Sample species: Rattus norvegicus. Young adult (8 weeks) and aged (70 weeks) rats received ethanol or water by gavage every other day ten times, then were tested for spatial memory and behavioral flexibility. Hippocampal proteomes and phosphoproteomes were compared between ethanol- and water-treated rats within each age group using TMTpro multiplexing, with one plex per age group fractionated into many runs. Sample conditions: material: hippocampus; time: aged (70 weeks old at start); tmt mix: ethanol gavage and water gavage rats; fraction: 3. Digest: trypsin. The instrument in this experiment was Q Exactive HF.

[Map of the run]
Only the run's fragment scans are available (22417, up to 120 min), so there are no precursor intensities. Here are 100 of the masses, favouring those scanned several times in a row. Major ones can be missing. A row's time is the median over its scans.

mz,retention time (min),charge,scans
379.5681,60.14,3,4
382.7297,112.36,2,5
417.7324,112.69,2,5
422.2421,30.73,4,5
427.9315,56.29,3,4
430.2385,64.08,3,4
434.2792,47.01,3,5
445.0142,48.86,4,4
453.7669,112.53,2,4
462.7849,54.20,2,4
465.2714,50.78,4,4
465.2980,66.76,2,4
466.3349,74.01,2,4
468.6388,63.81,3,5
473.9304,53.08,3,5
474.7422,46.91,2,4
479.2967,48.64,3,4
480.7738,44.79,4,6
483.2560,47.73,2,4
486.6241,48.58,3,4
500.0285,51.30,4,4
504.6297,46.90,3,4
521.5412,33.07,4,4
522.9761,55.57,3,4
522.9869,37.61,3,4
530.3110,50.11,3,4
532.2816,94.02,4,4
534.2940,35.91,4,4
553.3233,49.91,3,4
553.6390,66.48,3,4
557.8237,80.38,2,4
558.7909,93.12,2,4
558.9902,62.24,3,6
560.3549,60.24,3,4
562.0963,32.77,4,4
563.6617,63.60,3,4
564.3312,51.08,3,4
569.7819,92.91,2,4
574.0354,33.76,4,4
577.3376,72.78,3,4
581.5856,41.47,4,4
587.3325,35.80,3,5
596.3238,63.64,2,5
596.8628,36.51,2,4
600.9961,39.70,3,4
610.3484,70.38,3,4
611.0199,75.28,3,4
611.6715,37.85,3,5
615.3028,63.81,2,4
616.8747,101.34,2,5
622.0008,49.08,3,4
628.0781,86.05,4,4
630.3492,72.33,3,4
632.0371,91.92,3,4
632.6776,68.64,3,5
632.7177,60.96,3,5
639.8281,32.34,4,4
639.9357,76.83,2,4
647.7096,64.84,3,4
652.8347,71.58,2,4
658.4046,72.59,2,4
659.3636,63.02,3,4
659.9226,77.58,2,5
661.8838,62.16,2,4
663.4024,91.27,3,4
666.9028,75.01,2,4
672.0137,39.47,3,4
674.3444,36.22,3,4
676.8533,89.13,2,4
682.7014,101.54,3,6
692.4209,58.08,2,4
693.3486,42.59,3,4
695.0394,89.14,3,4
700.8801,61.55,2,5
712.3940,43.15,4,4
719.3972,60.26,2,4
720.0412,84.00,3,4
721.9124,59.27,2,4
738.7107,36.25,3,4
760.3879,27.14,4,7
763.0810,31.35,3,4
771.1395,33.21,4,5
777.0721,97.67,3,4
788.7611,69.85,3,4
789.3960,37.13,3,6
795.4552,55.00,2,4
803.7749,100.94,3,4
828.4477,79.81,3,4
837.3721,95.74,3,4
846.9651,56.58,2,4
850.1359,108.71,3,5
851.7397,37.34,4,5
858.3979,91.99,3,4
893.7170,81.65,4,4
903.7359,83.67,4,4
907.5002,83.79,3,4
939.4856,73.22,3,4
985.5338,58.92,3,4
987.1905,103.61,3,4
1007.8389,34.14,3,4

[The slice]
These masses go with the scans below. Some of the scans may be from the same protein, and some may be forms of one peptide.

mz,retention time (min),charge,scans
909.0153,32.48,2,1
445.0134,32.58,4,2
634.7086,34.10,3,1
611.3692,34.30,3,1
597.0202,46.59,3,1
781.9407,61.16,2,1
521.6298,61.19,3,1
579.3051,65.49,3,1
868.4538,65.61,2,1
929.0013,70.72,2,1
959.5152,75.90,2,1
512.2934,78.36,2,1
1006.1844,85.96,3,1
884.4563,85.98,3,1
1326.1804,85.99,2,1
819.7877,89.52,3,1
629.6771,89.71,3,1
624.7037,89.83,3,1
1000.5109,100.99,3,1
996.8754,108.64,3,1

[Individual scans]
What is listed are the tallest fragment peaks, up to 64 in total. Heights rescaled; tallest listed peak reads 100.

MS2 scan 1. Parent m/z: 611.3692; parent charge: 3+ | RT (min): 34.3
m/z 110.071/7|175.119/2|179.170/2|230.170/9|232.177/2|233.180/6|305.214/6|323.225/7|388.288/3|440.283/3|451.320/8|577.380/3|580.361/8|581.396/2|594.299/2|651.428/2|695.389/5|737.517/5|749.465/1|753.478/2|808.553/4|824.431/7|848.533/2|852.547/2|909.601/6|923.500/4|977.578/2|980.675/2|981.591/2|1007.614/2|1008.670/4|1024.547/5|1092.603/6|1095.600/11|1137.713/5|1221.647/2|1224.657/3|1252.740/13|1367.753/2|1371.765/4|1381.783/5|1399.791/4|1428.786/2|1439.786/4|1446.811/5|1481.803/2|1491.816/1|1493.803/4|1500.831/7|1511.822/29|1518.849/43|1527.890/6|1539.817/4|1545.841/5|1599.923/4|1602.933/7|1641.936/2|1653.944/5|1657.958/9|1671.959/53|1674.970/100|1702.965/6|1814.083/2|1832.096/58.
Fragment matches:
intact tag: 305.214
y1: 451.320
y2: 580.361
y3: 695.389
b1: 737.517
b2: 808.553
y4: 824.431
b3: 909.601
y5: 923.500
a4: 980.675
b4: 1008.670
y6: 1024.547
b5: 1137.713
b6: 1252.740
b7: 1381.783
precursor: 1832.096
Peptide: [TMTpro]-K[TMTpro]ATVEDEK[TMTpro]
How sure: 99%
Protein: Heat shock cognate 71 kDa protein (Hspa8, P63018)

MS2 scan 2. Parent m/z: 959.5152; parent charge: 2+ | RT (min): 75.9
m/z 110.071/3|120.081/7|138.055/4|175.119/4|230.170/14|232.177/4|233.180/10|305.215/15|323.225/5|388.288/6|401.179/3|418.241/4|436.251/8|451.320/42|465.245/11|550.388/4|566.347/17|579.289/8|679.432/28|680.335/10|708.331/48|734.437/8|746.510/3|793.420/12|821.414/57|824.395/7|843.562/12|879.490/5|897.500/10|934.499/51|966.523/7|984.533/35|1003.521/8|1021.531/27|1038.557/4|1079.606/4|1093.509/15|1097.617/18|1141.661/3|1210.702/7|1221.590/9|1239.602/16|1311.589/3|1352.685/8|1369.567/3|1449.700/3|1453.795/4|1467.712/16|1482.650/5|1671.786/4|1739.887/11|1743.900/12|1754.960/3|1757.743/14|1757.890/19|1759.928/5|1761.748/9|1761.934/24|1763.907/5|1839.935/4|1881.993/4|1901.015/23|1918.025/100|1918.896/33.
Fragment matches:
intact tag: 305.215
y1: 451.320
b1: 465.245
y2: 566.347
b2: 579.289
y3: 679.432
a3: 680.335
b3: 708.331
a4: 793.420
b4: 821.414
y4-H2O: 879.490
y4: 897.500
b5: 934.499
y5-H2O: 966.523
y5: 984.533
b6-H2O: 1003.521
b6: 1021.531
y6-H2O: 1079.606
y6: 1097.617
y7: 1210.702
b7-H2O: 1221.590
b7: 1239.602
b8: 1352.685
b9-H2O: 1449.700
y9: 1453.795
b9: 1467.712
precursor: 1918.025
Peptide: [TMTpro]-C[Carbamidomethyl]NEIISW[Dioxidation]LDK[TMTpro]
How sure: 90%
Protein: Heat shock cognate 71 kDa protein (Hspa8, P63018)

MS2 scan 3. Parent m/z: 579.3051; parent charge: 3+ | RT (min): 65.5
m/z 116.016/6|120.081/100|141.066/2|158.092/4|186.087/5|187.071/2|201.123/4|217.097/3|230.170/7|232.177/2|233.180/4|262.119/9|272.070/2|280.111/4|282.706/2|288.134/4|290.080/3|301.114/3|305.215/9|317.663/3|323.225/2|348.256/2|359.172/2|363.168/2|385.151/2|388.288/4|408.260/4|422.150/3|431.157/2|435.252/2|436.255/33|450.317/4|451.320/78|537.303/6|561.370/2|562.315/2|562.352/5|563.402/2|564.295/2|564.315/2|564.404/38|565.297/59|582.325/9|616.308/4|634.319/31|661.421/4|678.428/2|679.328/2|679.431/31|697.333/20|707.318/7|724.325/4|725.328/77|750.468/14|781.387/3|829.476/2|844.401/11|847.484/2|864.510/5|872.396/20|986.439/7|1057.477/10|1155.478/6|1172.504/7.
Fragment matches:
imm. F: 120.081
internal NA-CO: 158.092
internal NA: 186.087
internal AD: 187.071
internal FN: 262.119
internal EC[Carbamidomethyl]-H2O: 272.070
y2++: 282.706
internal EC[Carbamidomethyl]: 290.080
internal NAD: 301.114
intact tag: 305.215
a1: 408.260
internal C[Carbamidomethyl]FN: 422.150
b1: 436.255
y1: 451.320
a2: 537.303
y2: 564.404
b2: 565.297
y3-H2O: 661.421
y3: 679.431
a3: 697.333
b3-H2O: 707.318
b3: 725.328
y4: 750.468
a4: 844.401
y5-NH3: 847.484
y5: 864.510
b4: 872.396
b5: 986.439
b6: 1057.477
b7-NH3: 1155.478
b7: 1172.504
Peptide: [TMTpro]-MEC[Carbamidomethyl]FNADLK[TMTpro]
How sure: 99%
Protein: Sorting nexin-30 (Snx30, A0A0G2JUF2)

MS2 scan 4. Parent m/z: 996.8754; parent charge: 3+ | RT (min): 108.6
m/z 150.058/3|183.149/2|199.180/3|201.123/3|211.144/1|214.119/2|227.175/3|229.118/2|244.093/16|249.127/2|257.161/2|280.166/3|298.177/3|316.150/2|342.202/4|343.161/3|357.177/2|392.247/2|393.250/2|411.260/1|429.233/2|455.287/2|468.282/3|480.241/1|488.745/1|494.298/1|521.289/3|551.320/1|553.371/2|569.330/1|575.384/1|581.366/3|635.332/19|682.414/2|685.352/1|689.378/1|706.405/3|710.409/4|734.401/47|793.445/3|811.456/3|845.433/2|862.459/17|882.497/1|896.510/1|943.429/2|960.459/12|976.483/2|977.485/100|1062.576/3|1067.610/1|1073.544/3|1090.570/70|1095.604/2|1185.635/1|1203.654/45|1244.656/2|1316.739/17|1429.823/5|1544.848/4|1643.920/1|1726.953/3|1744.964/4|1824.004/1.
Fragment matches:
y1: 150.058
internal PL-CO: 183.149
internal LL-CO: 199.180
internal VT: 201.123
internal PL: 211.144
internal NV: 214.119
internal LL: 227.175
internal DL: 229.118
internal EN: 244.093
y2: 249.127
internal VTP-H2O: 280.166
internal VTP: 298.177
internal DVT: 316.150
internal DLL: 342.202
internal ENV: 343.161
internal QDL: 357.177
b1: 392.247
internal VTPL: 411.260
internal LDVT: 429.233
internal DLLL: 455.287
internal PLSLG: 468.282
b2: 521.289
internal PLSLGI: 581.366
b3: 635.332
a4: 706.405
b4: 734.401
b5-NH3: 845.433
b5: 862.459
b6-NH3: 960.459
b6: 977.485
a7: 1062.576
b7-NH3: 1073.544
b7: 1090.570
b8-H2O: 1185.635
b8: 1203.654
y13: 1244.656
b9: 1316.739
b10: 1429.823
b11: 1544.848
b12: 1643.920
b13-H2O: 1726.953
b13: 1744.964
b14-H2O: 1824.004
Peptide: [TMTpro]-SENVQDLLLLDVTPLSLGIETAGGVM
How sure: 99%
Protein: Heat shock cognate 71 kDa protein (Hspa8, P63018) (or a close relative)

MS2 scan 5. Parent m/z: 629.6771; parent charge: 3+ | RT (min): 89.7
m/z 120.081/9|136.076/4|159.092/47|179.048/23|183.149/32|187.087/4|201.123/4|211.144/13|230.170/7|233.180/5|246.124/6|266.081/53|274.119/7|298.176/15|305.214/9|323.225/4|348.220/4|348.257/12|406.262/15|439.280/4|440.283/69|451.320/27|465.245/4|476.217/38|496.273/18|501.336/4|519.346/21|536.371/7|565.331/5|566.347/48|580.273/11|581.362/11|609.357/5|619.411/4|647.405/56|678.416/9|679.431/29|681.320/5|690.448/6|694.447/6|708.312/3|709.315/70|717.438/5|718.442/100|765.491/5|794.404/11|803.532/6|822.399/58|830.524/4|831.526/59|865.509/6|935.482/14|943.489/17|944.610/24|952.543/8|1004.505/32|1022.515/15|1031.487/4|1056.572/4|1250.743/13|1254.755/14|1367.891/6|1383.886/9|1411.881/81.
Compared with scan 2, the neutral mass is about 31.01 Da lighter. Shared peaks include that scan's b1, y1, y2 and y3.
Fragment matches:
imm. W: 159.092
intact tag: 305.214
y1: 451.320
b1: 465.245
y2: 566.347
b2: 580.273
y3: 679.431
a3: 681.320
b3: 709.315
a4: 794.404
b4: 822.399
y4: 865.509
b5: 935.482
y5: 952.543
b6-H2O: 1004.505
b6: 1022.515
Peptide: [TMTpro]-C[Carbamidomethyl]N[Deamidated]EIISWLDK[TMTpro]
How sure: 99%
Protein: Heat shock cognate 71 kDa protein (Hspa8, P63018)

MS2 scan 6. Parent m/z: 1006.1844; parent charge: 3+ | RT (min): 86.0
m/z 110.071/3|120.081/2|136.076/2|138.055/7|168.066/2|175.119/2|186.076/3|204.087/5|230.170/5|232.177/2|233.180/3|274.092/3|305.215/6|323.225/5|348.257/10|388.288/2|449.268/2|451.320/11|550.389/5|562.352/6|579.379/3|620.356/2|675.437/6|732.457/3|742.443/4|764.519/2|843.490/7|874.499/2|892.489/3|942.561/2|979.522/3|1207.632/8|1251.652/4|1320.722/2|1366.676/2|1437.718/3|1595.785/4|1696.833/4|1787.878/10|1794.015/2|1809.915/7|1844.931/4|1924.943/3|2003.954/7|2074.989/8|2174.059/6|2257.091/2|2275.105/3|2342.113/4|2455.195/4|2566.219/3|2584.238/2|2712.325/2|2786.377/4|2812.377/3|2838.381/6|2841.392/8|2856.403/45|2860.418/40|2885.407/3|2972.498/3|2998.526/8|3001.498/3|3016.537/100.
Fragment matches:
imm. Y: 136.076
intact tag: 305.215
b2: 449.268
y1: 451.320
b3: 562.352
y2: 579.379
b4: 675.437
b5: 732.457
y3: 742.443
y4: 843.490
b6: 892.489
y5: 942.561
b7: 979.522
b9: 1207.632
y8: 1251.652
b10: 1320.722
y9: 1366.676
y10: 1437.718
y12: 1595.785
y13: 1696.833
y14: 1809.915
y15: 1924.943
b17: 2003.954
b18: 2074.989
b19: 2174.059
b20-H2O: 2257.091
b20: 2275.105
y19: 2342.113
y20: 2455.195
b22: 2566.219
precursor: 3016.537
Peptide: [TMTpro]-GSLLGC[Carbamidomethyl]SIDITSAADSEAVTYQK[TMTpro], carrying a sodium ion in place of a proton (+21.982 Da) at an undetermined site
How sure: 90%
Protein: Calpain-2 catalytic subunit (Capn2, Q07009)

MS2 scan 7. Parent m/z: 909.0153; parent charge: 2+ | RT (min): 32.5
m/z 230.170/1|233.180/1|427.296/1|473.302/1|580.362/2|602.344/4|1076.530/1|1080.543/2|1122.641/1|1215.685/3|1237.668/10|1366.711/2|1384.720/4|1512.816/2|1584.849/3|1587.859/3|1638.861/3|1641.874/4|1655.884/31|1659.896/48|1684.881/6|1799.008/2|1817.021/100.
Fragment matches:
y2: 580.362
b5: 1237.668
b6: 1366.711
precursor: 1817.021
Peptide: [TMTpro]-YK[TMTpro]AEDEK[TMTpro] plus a sodium ion in place of a proton (+21.982 Da), site not determined
How sure: 40%
Other possibilities: something unlisted - 60%
Protein: Heat shock cognate 71 kDa protein (Hspa8, P63018), if the peptide is right

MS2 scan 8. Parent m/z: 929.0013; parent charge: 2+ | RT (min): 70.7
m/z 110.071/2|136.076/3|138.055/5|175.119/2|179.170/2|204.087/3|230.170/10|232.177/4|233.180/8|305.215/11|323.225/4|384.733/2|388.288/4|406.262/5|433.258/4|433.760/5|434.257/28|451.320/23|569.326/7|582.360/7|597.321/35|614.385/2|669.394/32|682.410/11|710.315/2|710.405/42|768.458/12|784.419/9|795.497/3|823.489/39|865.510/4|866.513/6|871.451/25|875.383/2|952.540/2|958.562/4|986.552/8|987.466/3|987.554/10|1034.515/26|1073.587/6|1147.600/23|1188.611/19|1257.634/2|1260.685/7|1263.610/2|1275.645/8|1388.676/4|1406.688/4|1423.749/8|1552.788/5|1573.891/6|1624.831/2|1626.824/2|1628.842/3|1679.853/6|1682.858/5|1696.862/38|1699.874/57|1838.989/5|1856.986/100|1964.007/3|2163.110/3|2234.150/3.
Fragment matches:
imm. Y: 136.076
intact tag: 305.215
a1: 406.262
b1: 434.257
y1: 451.320
a2: 569.326
y2: 582.360
b2: 597.321
y3: 669.394
a3: 682.410
b3: 710.405
y4: 784.419
a4: 795.497
b4: 823.489
y5: 871.451
a5: 958.562
b5: 986.552
b5 isotope: 987.554
y6: 1034.515
b6: 1073.587
y7: 1147.600
b7: 1188.611
b8-H2O: 1257.634
y8: 1260.685
b8: 1275.645
b9-H2O: 1388.676
b9: 1406.688
y9: 1423.749
precursor: 1856.986
Peptide: [TMTpro]-EYILYSDSMK[TMTpro]
How sure: 99%
Protein: Sorting nexin-30 (Snx30, A0A0G2JUF2)

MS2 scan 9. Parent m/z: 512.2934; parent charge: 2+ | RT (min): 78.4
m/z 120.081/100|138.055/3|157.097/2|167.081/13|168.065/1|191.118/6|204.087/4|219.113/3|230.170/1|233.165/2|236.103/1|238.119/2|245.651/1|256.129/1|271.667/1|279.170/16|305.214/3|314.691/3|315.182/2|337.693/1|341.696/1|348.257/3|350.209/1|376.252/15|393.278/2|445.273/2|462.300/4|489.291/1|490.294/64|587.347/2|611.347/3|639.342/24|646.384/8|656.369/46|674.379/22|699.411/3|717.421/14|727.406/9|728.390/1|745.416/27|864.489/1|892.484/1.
Fragment matches:
imm. F: 120.081
internal AF-CO: 191.118
internal AF: 219.113
internal PSA-H2O: 238.119
internal PSA: 256.129
y2: 279.170
intact tag: 305.214
a1: 348.257
y3: 350.209
b1: 376.252
a2: 462.300
b2: 490.294
b3: 587.347
a4: 646.384
b4-H2O: 656.369
b4: 674.379
a5: 717.421
b5-H2O: 727.406
b5-NH3: 728.390
b5: 745.416
a6: 864.489
b6: 892.484
Peptide: [TMTpro]-ANPSAFL
How sure: 99%
Protein: Tetraspanin-13 (Tspan13, Q5FVL6) (or a close relative)

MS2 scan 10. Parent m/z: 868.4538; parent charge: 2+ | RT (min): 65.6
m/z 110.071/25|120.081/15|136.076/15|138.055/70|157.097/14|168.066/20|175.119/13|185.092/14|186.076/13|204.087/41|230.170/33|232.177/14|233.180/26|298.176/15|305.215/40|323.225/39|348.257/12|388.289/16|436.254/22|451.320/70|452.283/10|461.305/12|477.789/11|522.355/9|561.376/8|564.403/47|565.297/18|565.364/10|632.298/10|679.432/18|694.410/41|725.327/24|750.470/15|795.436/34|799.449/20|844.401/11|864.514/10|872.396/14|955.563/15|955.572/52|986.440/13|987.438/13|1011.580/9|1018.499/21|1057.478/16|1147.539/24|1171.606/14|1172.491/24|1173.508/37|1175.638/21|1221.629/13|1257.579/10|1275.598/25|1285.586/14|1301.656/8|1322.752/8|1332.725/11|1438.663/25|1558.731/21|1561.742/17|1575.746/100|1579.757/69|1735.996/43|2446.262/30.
Same neutral mass as scan 3, at another charge and at about the same time. Recurring here: scan 3's b4, b5, b6, y1, y2, y3, y4 and y5.
Fragment matches:
imm. F: 120.081
intact tag: 305.215
b1: 436.254
y1: 451.320
y2: 564.403
b2: 565.297
y3: 679.432
b3: 725.327
y4: 750.470
a4: 844.401
y5: 864.514
b4: 872.396
b5: 986.440
b5 isotope: 987.438
y6: 1011.580
b6: 1057.478
y7: 1171.606
b8: 1285.586
Peptide: [TMTpro]-MEC[Carbamidomethyl]FNADLK[TMTpro]
How sure: 99%
Protein: Sorting nexin-30 (Snx30, A0A0G2JUF2)

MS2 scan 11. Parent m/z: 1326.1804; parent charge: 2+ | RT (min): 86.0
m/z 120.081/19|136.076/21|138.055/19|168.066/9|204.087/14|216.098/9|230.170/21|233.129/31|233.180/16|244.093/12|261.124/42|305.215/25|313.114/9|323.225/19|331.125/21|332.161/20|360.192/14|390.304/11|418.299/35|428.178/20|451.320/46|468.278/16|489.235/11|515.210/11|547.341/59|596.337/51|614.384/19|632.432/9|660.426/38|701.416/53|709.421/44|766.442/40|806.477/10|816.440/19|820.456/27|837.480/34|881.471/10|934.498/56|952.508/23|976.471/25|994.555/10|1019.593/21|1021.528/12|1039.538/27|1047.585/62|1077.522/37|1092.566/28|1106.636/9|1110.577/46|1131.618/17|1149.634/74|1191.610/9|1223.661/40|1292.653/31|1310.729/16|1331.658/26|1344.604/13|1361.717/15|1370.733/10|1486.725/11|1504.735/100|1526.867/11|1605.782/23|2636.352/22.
Fragment matches:
imm. Y: 136.076
intact tag: 305.215
a1: 390.304
b1: 418.299
y1: 451.320
b2: 547.341
y2: 614.384
a3: 632.432
b3: 660.426
y3: 701.416
y4: 816.440
b4: 820.456
b5: 934.498
y5: 976.471
a6: 1019.593
b6: 1047.585
y6: 1077.522
Peptide: [TMTpro]-LEIC[Carbamidomethyl]NLTPDTLTC[Carbamidomethyl]DSYK[TMTpro]
How sure: 99%
Protein: Calpain-2 catalytic subunit (Capn2, Q07009)

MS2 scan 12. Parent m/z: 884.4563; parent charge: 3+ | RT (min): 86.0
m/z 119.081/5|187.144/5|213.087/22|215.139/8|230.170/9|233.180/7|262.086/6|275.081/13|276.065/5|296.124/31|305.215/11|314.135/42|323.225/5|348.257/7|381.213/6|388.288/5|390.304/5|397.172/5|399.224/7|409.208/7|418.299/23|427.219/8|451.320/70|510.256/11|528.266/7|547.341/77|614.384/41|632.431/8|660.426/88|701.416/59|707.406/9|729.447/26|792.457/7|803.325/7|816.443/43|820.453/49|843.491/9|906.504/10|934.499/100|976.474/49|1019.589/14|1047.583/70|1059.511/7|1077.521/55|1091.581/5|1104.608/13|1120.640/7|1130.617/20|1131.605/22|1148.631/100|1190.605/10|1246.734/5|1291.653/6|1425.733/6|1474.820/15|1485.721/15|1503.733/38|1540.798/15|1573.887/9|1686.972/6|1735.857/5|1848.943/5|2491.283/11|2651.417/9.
The same neutral mass as scan 11, in a different charge state and at about the same time. The peaks in common include that scan's b5, b6, y1, y2, y3, y4, y5 and y6.
Fragment matches:
internal LT-CO: 187.144
internal PD: 213.087
internal LT: 215.139
internal TC[Carbamidomethyl]: 262.086
internal C[Carbamidomethyl]N: 275.081
internal C[Carbamidomethyl]D: 276.065
internal TPD-H2O: 296.124
intact tag: 305.215
internal TPD: 314.135
a1: 390.304
b1: 418.299
internal LTPD: 427.219
y1: 451.320
internal PDTLT: 528.266
b2: 547.341
y2: 614.384
a3: 632.431
b3: 660.426
y3: 701.416
a4: 792.457
y4: 816.443
b4: 820.453
a5: 906.504
b5: 934.499
y5: 976.474
a6: 1019.589
b6: 1047.583
y6-H2O: 1059.511
y6: 1077.521
a7: 1120.640
b7-H2O: 1130.617
b7-NH3: 1131.605
b7: 1148.631
y7: 1190.605
y8: 1291.653
y10-H2O: 1485.721
y10: 1503.733
Peptide: [TMTpro]-LEIC[Carbamidomethyl]NLTPDTLTC[Carbamidomethyl]DSYK[TMTpro]
How sure: 99%
Protein: Calpain-2 catalytic subunit (Capn2, Q07009)

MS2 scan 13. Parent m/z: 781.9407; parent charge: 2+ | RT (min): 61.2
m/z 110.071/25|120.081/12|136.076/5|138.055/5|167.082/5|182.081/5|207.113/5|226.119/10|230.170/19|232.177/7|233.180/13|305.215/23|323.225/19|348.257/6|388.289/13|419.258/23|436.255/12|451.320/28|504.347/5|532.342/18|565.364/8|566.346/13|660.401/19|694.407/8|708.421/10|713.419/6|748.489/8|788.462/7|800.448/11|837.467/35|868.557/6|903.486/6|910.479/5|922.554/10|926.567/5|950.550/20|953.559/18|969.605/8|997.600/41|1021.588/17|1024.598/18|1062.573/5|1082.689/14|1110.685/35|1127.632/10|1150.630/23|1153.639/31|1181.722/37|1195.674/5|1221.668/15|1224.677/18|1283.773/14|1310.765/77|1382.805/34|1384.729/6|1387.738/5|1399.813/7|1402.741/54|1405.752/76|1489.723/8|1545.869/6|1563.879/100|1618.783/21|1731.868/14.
Fragment matches:
imm. Y: 136.076
y1: 182.081
intact tag: 305.215
b1: 436.255
b2: 868.557
a3: 969.605
b3: 997.600
a4: 1082.689
b4: 1110.685
y7: 1127.632
b5: 1181.722
b6: 1310.765
Peptide: [TMTpro]-MK[TMTpro]EIAEAY
How sure: 99%
Protein: Heat shock cognate 71 kDa protein (Hspa8, P63018) (or a close relative)

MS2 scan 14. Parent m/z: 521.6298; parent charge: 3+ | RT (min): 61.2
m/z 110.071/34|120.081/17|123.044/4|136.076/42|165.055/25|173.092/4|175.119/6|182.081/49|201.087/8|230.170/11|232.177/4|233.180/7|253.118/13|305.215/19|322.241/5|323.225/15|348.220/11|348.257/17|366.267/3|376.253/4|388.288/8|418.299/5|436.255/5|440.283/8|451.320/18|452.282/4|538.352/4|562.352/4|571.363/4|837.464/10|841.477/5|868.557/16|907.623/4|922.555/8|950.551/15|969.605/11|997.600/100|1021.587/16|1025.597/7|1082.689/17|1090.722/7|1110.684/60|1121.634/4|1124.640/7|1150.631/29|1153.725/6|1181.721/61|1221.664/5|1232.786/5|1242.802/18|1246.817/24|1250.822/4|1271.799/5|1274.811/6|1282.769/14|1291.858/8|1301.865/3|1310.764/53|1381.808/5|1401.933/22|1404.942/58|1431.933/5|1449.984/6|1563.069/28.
Same neutral mass as scan 13, in a different charge state and at about the same time. Recurring here: scan 13's b1, b2, b3, b4, b5, b6 and y1.
Fragment matches:
imm. Y: 136.076
internal AE-CO: 173.092
y1: 182.081
internal AE: 201.087
y2: 253.118
intact tag: 305.215
b1: 436.255
internal K[TMTpro]E: 562.352
b2: 868.557
a3: 969.605
b3: 997.600
a4: 1082.689
b4: 1110.684
a5: 1153.725
b5: 1181.721
a6: 1282.769
b6: 1310.764
b7: 1381.808
Peptide: [TMTpro]-MK[TMTpro]EIAEAY
How sure: 99%
Protein: Heat shock cognate 71 kDa protein (Hspa8, P63018) (or a close relative)

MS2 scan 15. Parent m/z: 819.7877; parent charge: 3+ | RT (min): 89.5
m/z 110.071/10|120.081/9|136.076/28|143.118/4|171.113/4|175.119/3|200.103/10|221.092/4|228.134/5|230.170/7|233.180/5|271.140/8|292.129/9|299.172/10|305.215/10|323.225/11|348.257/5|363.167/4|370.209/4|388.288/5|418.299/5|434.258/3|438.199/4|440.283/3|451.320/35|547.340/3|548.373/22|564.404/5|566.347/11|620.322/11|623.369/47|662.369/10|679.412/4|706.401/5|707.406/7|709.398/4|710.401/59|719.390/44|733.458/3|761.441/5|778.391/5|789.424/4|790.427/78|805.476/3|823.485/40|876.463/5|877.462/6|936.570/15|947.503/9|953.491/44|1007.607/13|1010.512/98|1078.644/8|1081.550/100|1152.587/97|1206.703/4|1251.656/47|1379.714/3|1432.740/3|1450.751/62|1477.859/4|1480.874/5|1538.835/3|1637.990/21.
Fragment matches:
imm. Y: 136.076
internal AV-CO: 143.118
internal AV: 171.113
internal QA: 200.103
internal YG: 221.092
internal VQ: 228.134
internal QAA: 271.140
internal AYG: 292.129
internal AVQ: 299.172
intact tag: 305.215
internal AYGA: 363.167
internal AAVQ: 370.209
y1: 451.320
y2: 566.347
b3: 620.322
y3: 623.369
y4: 710.401
b4: 719.390
b5: 790.427
y5-H2O: 805.476
y5: 823.485
y6: 936.570
b6: 953.491
y7: 1007.607
b7: 1010.512
y8: 1078.644
b8: 1081.550
b9: 1152.587
y9: 1206.703
b10: 1251.656
b11: 1379.714
b12-H2O: 1432.740
b12: 1450.751
Peptide: [TMTpro]-DEAVAYGAAVQAAILSGDK[TMTpro]
How sure: 99%
Protein: Heat shock cognate 71 kDa protein (Hspa8, P63018)

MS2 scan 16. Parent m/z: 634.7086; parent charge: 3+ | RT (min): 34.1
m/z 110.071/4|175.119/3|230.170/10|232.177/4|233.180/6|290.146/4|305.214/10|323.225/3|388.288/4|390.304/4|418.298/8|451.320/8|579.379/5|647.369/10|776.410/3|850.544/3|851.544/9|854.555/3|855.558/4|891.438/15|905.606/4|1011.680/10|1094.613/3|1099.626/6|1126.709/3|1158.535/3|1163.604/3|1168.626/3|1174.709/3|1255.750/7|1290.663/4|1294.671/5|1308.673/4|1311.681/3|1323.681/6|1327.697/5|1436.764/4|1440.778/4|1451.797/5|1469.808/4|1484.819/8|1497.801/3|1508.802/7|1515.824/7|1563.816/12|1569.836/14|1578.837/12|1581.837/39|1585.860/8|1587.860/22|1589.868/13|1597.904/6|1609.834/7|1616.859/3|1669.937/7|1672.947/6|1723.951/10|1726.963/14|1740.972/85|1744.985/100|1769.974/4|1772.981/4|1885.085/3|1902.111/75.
Fragment matches:
intact tag: 305.214
a1: 390.304
b1: 418.298
y1: 451.320
y2: 579.379
b3: 647.369
b4: 776.410
b5: 891.438
y3: 1011.680
y4: 1126.709
y5: 1255.750
b7: 1451.797
y7: 1484.819
precursor: 1902.111
Peptide: [TMTpro]-INDEDK[TMTpro]QK[TMTpro]
How sure: 90%
Protein: Heat shock cognate 71 kDa protein (Hspa8, P63018)

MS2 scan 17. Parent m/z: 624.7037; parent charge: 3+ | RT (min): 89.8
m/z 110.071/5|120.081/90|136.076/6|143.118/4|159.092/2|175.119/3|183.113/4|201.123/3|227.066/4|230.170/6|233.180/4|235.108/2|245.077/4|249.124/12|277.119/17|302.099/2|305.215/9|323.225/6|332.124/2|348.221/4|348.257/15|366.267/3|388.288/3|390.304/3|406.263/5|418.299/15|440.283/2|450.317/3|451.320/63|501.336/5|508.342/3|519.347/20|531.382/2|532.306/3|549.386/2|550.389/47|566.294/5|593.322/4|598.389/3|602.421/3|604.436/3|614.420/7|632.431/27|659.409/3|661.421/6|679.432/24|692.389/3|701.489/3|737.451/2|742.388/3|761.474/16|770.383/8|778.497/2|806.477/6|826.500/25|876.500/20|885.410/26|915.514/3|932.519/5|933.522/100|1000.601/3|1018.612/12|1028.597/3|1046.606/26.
Fragment matches:
imm. F: 120.081
internal ED-H2O: 227.066
internal ED: 245.077
internal FE-CO: 249.124
internal FE: 277.119
internal EDG: 302.099
intact tag: 305.215
a1: 390.304
b1: 418.299
y1: 451.320
b2-H2O: 501.336
b2: 519.347
y2: 550.389
a3: 604.436
b3-H2O: 614.420
b3: 632.431
y3-H2O: 661.421
y3: 679.432
b4: 761.474
y4: 826.500
b5: 876.500
b6-H2O: 915.514
b6: 933.522
a7: 1018.612
b7-H2O: 1028.597
b7: 1046.606
Peptide: [TMTpro]-LTIEDGIFEVK[TMTpro]
How sure: 99%
Protein: Heat shock cognate 71 kDa protein (Hspa8, P63018) (or a close relative)

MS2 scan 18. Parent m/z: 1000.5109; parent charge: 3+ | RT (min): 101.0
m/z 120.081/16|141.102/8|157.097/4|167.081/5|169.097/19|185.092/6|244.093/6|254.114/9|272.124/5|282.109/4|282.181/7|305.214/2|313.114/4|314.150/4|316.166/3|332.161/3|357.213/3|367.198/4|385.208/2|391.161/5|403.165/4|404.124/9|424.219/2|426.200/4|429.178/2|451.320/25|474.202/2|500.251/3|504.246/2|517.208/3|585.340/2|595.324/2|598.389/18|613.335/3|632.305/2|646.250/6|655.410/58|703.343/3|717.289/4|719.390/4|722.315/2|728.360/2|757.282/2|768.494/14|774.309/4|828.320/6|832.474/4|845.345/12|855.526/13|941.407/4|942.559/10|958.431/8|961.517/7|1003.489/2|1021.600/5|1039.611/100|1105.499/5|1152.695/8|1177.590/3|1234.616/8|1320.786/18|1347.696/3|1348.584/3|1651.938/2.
Fragment matches:
imm. F: 120.081
internal PA-CO: 141.102
internal PS-CO: 157.097
internal PS-H2O: 167.081
internal PA: 169.097
internal PS: 185.092
b2: 244.093
internal PSS-H2O: 254.114
internal PSS: 272.124
internal PAL: 282.181
intact tag: 305.214
internal PSF-H2O: 314.150
internal FPA: 316.166
internal PSF: 332.161
internal LPSS: 385.208
internal FQD: 391.161
internal EC[Carbamidomethyl]L: 403.165
b3: 404.124
y1: 451.320
internal C[Carbamidomethyl]LEA: 474.202
internal PSFPA: 500.251
internal LFQD: 504.246
b4: 517.208
y2: 598.389
internal PSFPAL: 613.335
b5: 646.250
y3: 655.410
b6: 717.289
b7-NH3: 757.282
y4: 768.494
b7: 774.309
b8-NH3: 828.320
b8: 845.345
y5: 855.526
b9-NH3: 941.407
y6: 942.559
b9: 958.431
y7-H2O: 1021.600
y7: 1039.611
b10: 1105.499
y8: 1152.695
y10: 1320.786
b12: 1348.584
y13: 1651.938
Peptide: NEC[Carbamidomethyl]LEAGALFQDPSFPALPSSLGFK[TMTpro]
How sure: 99%
Protein: Calpain-2 catalytic subunit (Capn2, Q07009)

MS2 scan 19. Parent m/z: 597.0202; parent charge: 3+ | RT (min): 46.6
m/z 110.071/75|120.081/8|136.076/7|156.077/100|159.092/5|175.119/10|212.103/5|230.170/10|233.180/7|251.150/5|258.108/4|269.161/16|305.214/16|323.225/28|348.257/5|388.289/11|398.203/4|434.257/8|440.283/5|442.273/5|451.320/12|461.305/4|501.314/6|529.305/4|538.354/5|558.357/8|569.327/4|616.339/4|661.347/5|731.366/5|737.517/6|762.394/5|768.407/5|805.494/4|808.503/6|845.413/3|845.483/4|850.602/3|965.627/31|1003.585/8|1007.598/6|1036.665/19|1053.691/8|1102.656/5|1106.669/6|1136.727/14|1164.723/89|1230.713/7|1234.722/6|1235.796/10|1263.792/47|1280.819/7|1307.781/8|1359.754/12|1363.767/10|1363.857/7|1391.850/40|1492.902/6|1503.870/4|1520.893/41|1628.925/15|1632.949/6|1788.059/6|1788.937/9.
Fragment matches:
imm. H: 110.071
y1: 156.077
y2-H2O: 251.150
internal QE: 258.108
y2: 269.161
intact tag: 305.214
y3: 398.203
b1: 737.517
b2: 850.602
b3: 965.627
b4: 1036.665
a5: 1136.727
b5: 1164.723
a6: 1235.796
b6: 1263.792
a7: 1363.857
b7: 1391.850
a8: 1492.902
b8-NH3: 1503.870
b8: 1520.893
Peptide: [TMTpro]-K[TMTpro]LDAQVQELH
How sure: 99%
Protein: Myosin-10 (Myh10, Q9JLT0)

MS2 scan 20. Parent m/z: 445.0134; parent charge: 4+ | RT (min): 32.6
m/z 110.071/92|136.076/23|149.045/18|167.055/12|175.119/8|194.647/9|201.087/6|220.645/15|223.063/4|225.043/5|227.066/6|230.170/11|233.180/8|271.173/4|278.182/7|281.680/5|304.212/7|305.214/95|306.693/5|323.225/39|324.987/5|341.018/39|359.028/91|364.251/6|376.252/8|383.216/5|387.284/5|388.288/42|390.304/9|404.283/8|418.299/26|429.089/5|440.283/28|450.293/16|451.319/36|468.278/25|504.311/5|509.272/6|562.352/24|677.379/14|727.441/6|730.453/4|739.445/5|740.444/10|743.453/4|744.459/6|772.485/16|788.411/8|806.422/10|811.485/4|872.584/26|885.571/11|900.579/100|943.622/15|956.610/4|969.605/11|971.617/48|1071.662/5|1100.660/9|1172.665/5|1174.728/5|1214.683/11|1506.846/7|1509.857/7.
Fragment matches:
imm. Y: 136.076
y2++: 281.680
intact tag: 305.214
a1: 440.283
y1: 451.319
b1: 468.278
y2: 562.352
y3: 677.379
y4-H2O: 788.411
y4: 806.422
a2: 872.584
b2: 900.579
a3: 943.622
b3: 971.617
b4: 1100.660
Peptide: [TMTpro]-YK[TMTpro]AEDE[Dehydrated]K[TMTpro]
How sure: 80%
Other possibilities: [TMTpro]-YK[TMTpro]AED[Dehydrated]EK[TMTpro] - 10%
The site of the modification is ambiguous.
Protein: Heat shock cognate 71 kDa protein (Hspa8, P63018)

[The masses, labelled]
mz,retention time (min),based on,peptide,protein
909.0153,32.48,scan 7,[TMTpro]-YK[TMTpro]AEDEK[TMTpro] with a sodium ion in place of a proton (+21.982 Da) (unlocalised) (only a guess),"Hspa8, if the peptide is right"
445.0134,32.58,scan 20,[TMTpro]-YK[TMTpro]AEDE[Dehydrated]K[TMTpro] (site uncertain),Hspa8
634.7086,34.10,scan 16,[TMTpro]-INDEDK[TMTpro]QK[TMTpro],Hspa8
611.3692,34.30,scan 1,[TMTpro]-K[TMTpro]ATVEDEK[TMTpro],Hspa8
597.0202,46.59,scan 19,[TMTpro]-K[TMTpro]LDAQVQELH,Myh10
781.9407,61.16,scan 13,[TMTpro]-MK[TMTpro]EIAEAY,Hspa8 (or a close relative)
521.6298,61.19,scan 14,[TMTpro]-MK[TMTpro]EIAEAY,Hspa8 (or a close relative)
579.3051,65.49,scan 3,[TMTpro]-MEC[Carbamidomethyl]FNADLK[TMTpro],Snx30
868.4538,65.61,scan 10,[TMTpro]-MEC[Carbamidomethyl]FNADLK[TMTpro],Snx30
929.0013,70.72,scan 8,[TMTpro]-EYILYSDSMK[TMTpro],Snx30
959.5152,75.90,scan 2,[TMTpro]-C[Carbamidomethyl]NEIISW[Dioxidation]LDK[TMTpro],Hspa8
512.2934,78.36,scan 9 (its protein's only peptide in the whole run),[TMTpro]-ANPSAFL,Tspan13 (or a close relative) (rests on one peptide)
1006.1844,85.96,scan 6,"[TMTpro]-GSLLGC[Carbamidomethyl]SIDITSAADSEAVTYQK[TMTpro] and a sodium ion in place of a proton (+21.982 Da), position not fixed by the fragments",Capn2
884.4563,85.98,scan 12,[TMTpro]-LEIC[Carbamidomethyl]NLTPDTLTC[Carbamidomethyl]DSYK[TMTpro],Capn2
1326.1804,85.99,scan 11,[TMTpro]-LEIC[Carbamidomethyl]NLTPDTLTC[Carbamidomethyl]DSYK[TMTpro],Capn2
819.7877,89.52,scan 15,[TMTpro]-DEAVAYGAAVQAAILSGDK[TMTpro],Hspa8
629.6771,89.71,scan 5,[TMTpro]-C[Carbamidomethyl]N[Deamidated]EIISWLDK[TMTpro],Hspa8
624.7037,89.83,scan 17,[TMTpro]-LTIEDGIFEVK[TMTpro],Hspa8 (or a close relative)
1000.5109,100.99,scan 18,NEC[Carbamidomethyl]LEAGALFQDPSFPALPSSLGFK[TMTpro],Capn2
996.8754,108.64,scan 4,[TMTpro]-SENVQDLLLLDVTPLSLGIETAGGVM,Hspa8 (or a close relative)

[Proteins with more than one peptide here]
- Scans 1, 2, 4, 5, 13, 14, 15, 16, 17 and 20: 8 peptides of Heat shock cognate 71 kDa protein (Hspa8, P63018). These scans cover residues 127-134, 210-220, 366-410, 525-531, 550-557, 562-569 and 574-583 of its 646 residues. 3 of the peptides could also come from a close relative. Scan 7 may belong here too.
- Scans 3, 8 and 10: 2 peptides of Sorting nexin-30 (Snx30, A0A0G2JUF2). These scans cover residues 329-338 and 379-387 of its 470 residues.
- Scans 6, 11, 12 and 18: 3 peptides of Calpain-2 catalytic subunit (Capn2, Q07009). These scans cover residues 37-61, 235-257 and 338-354 of its 700 residues.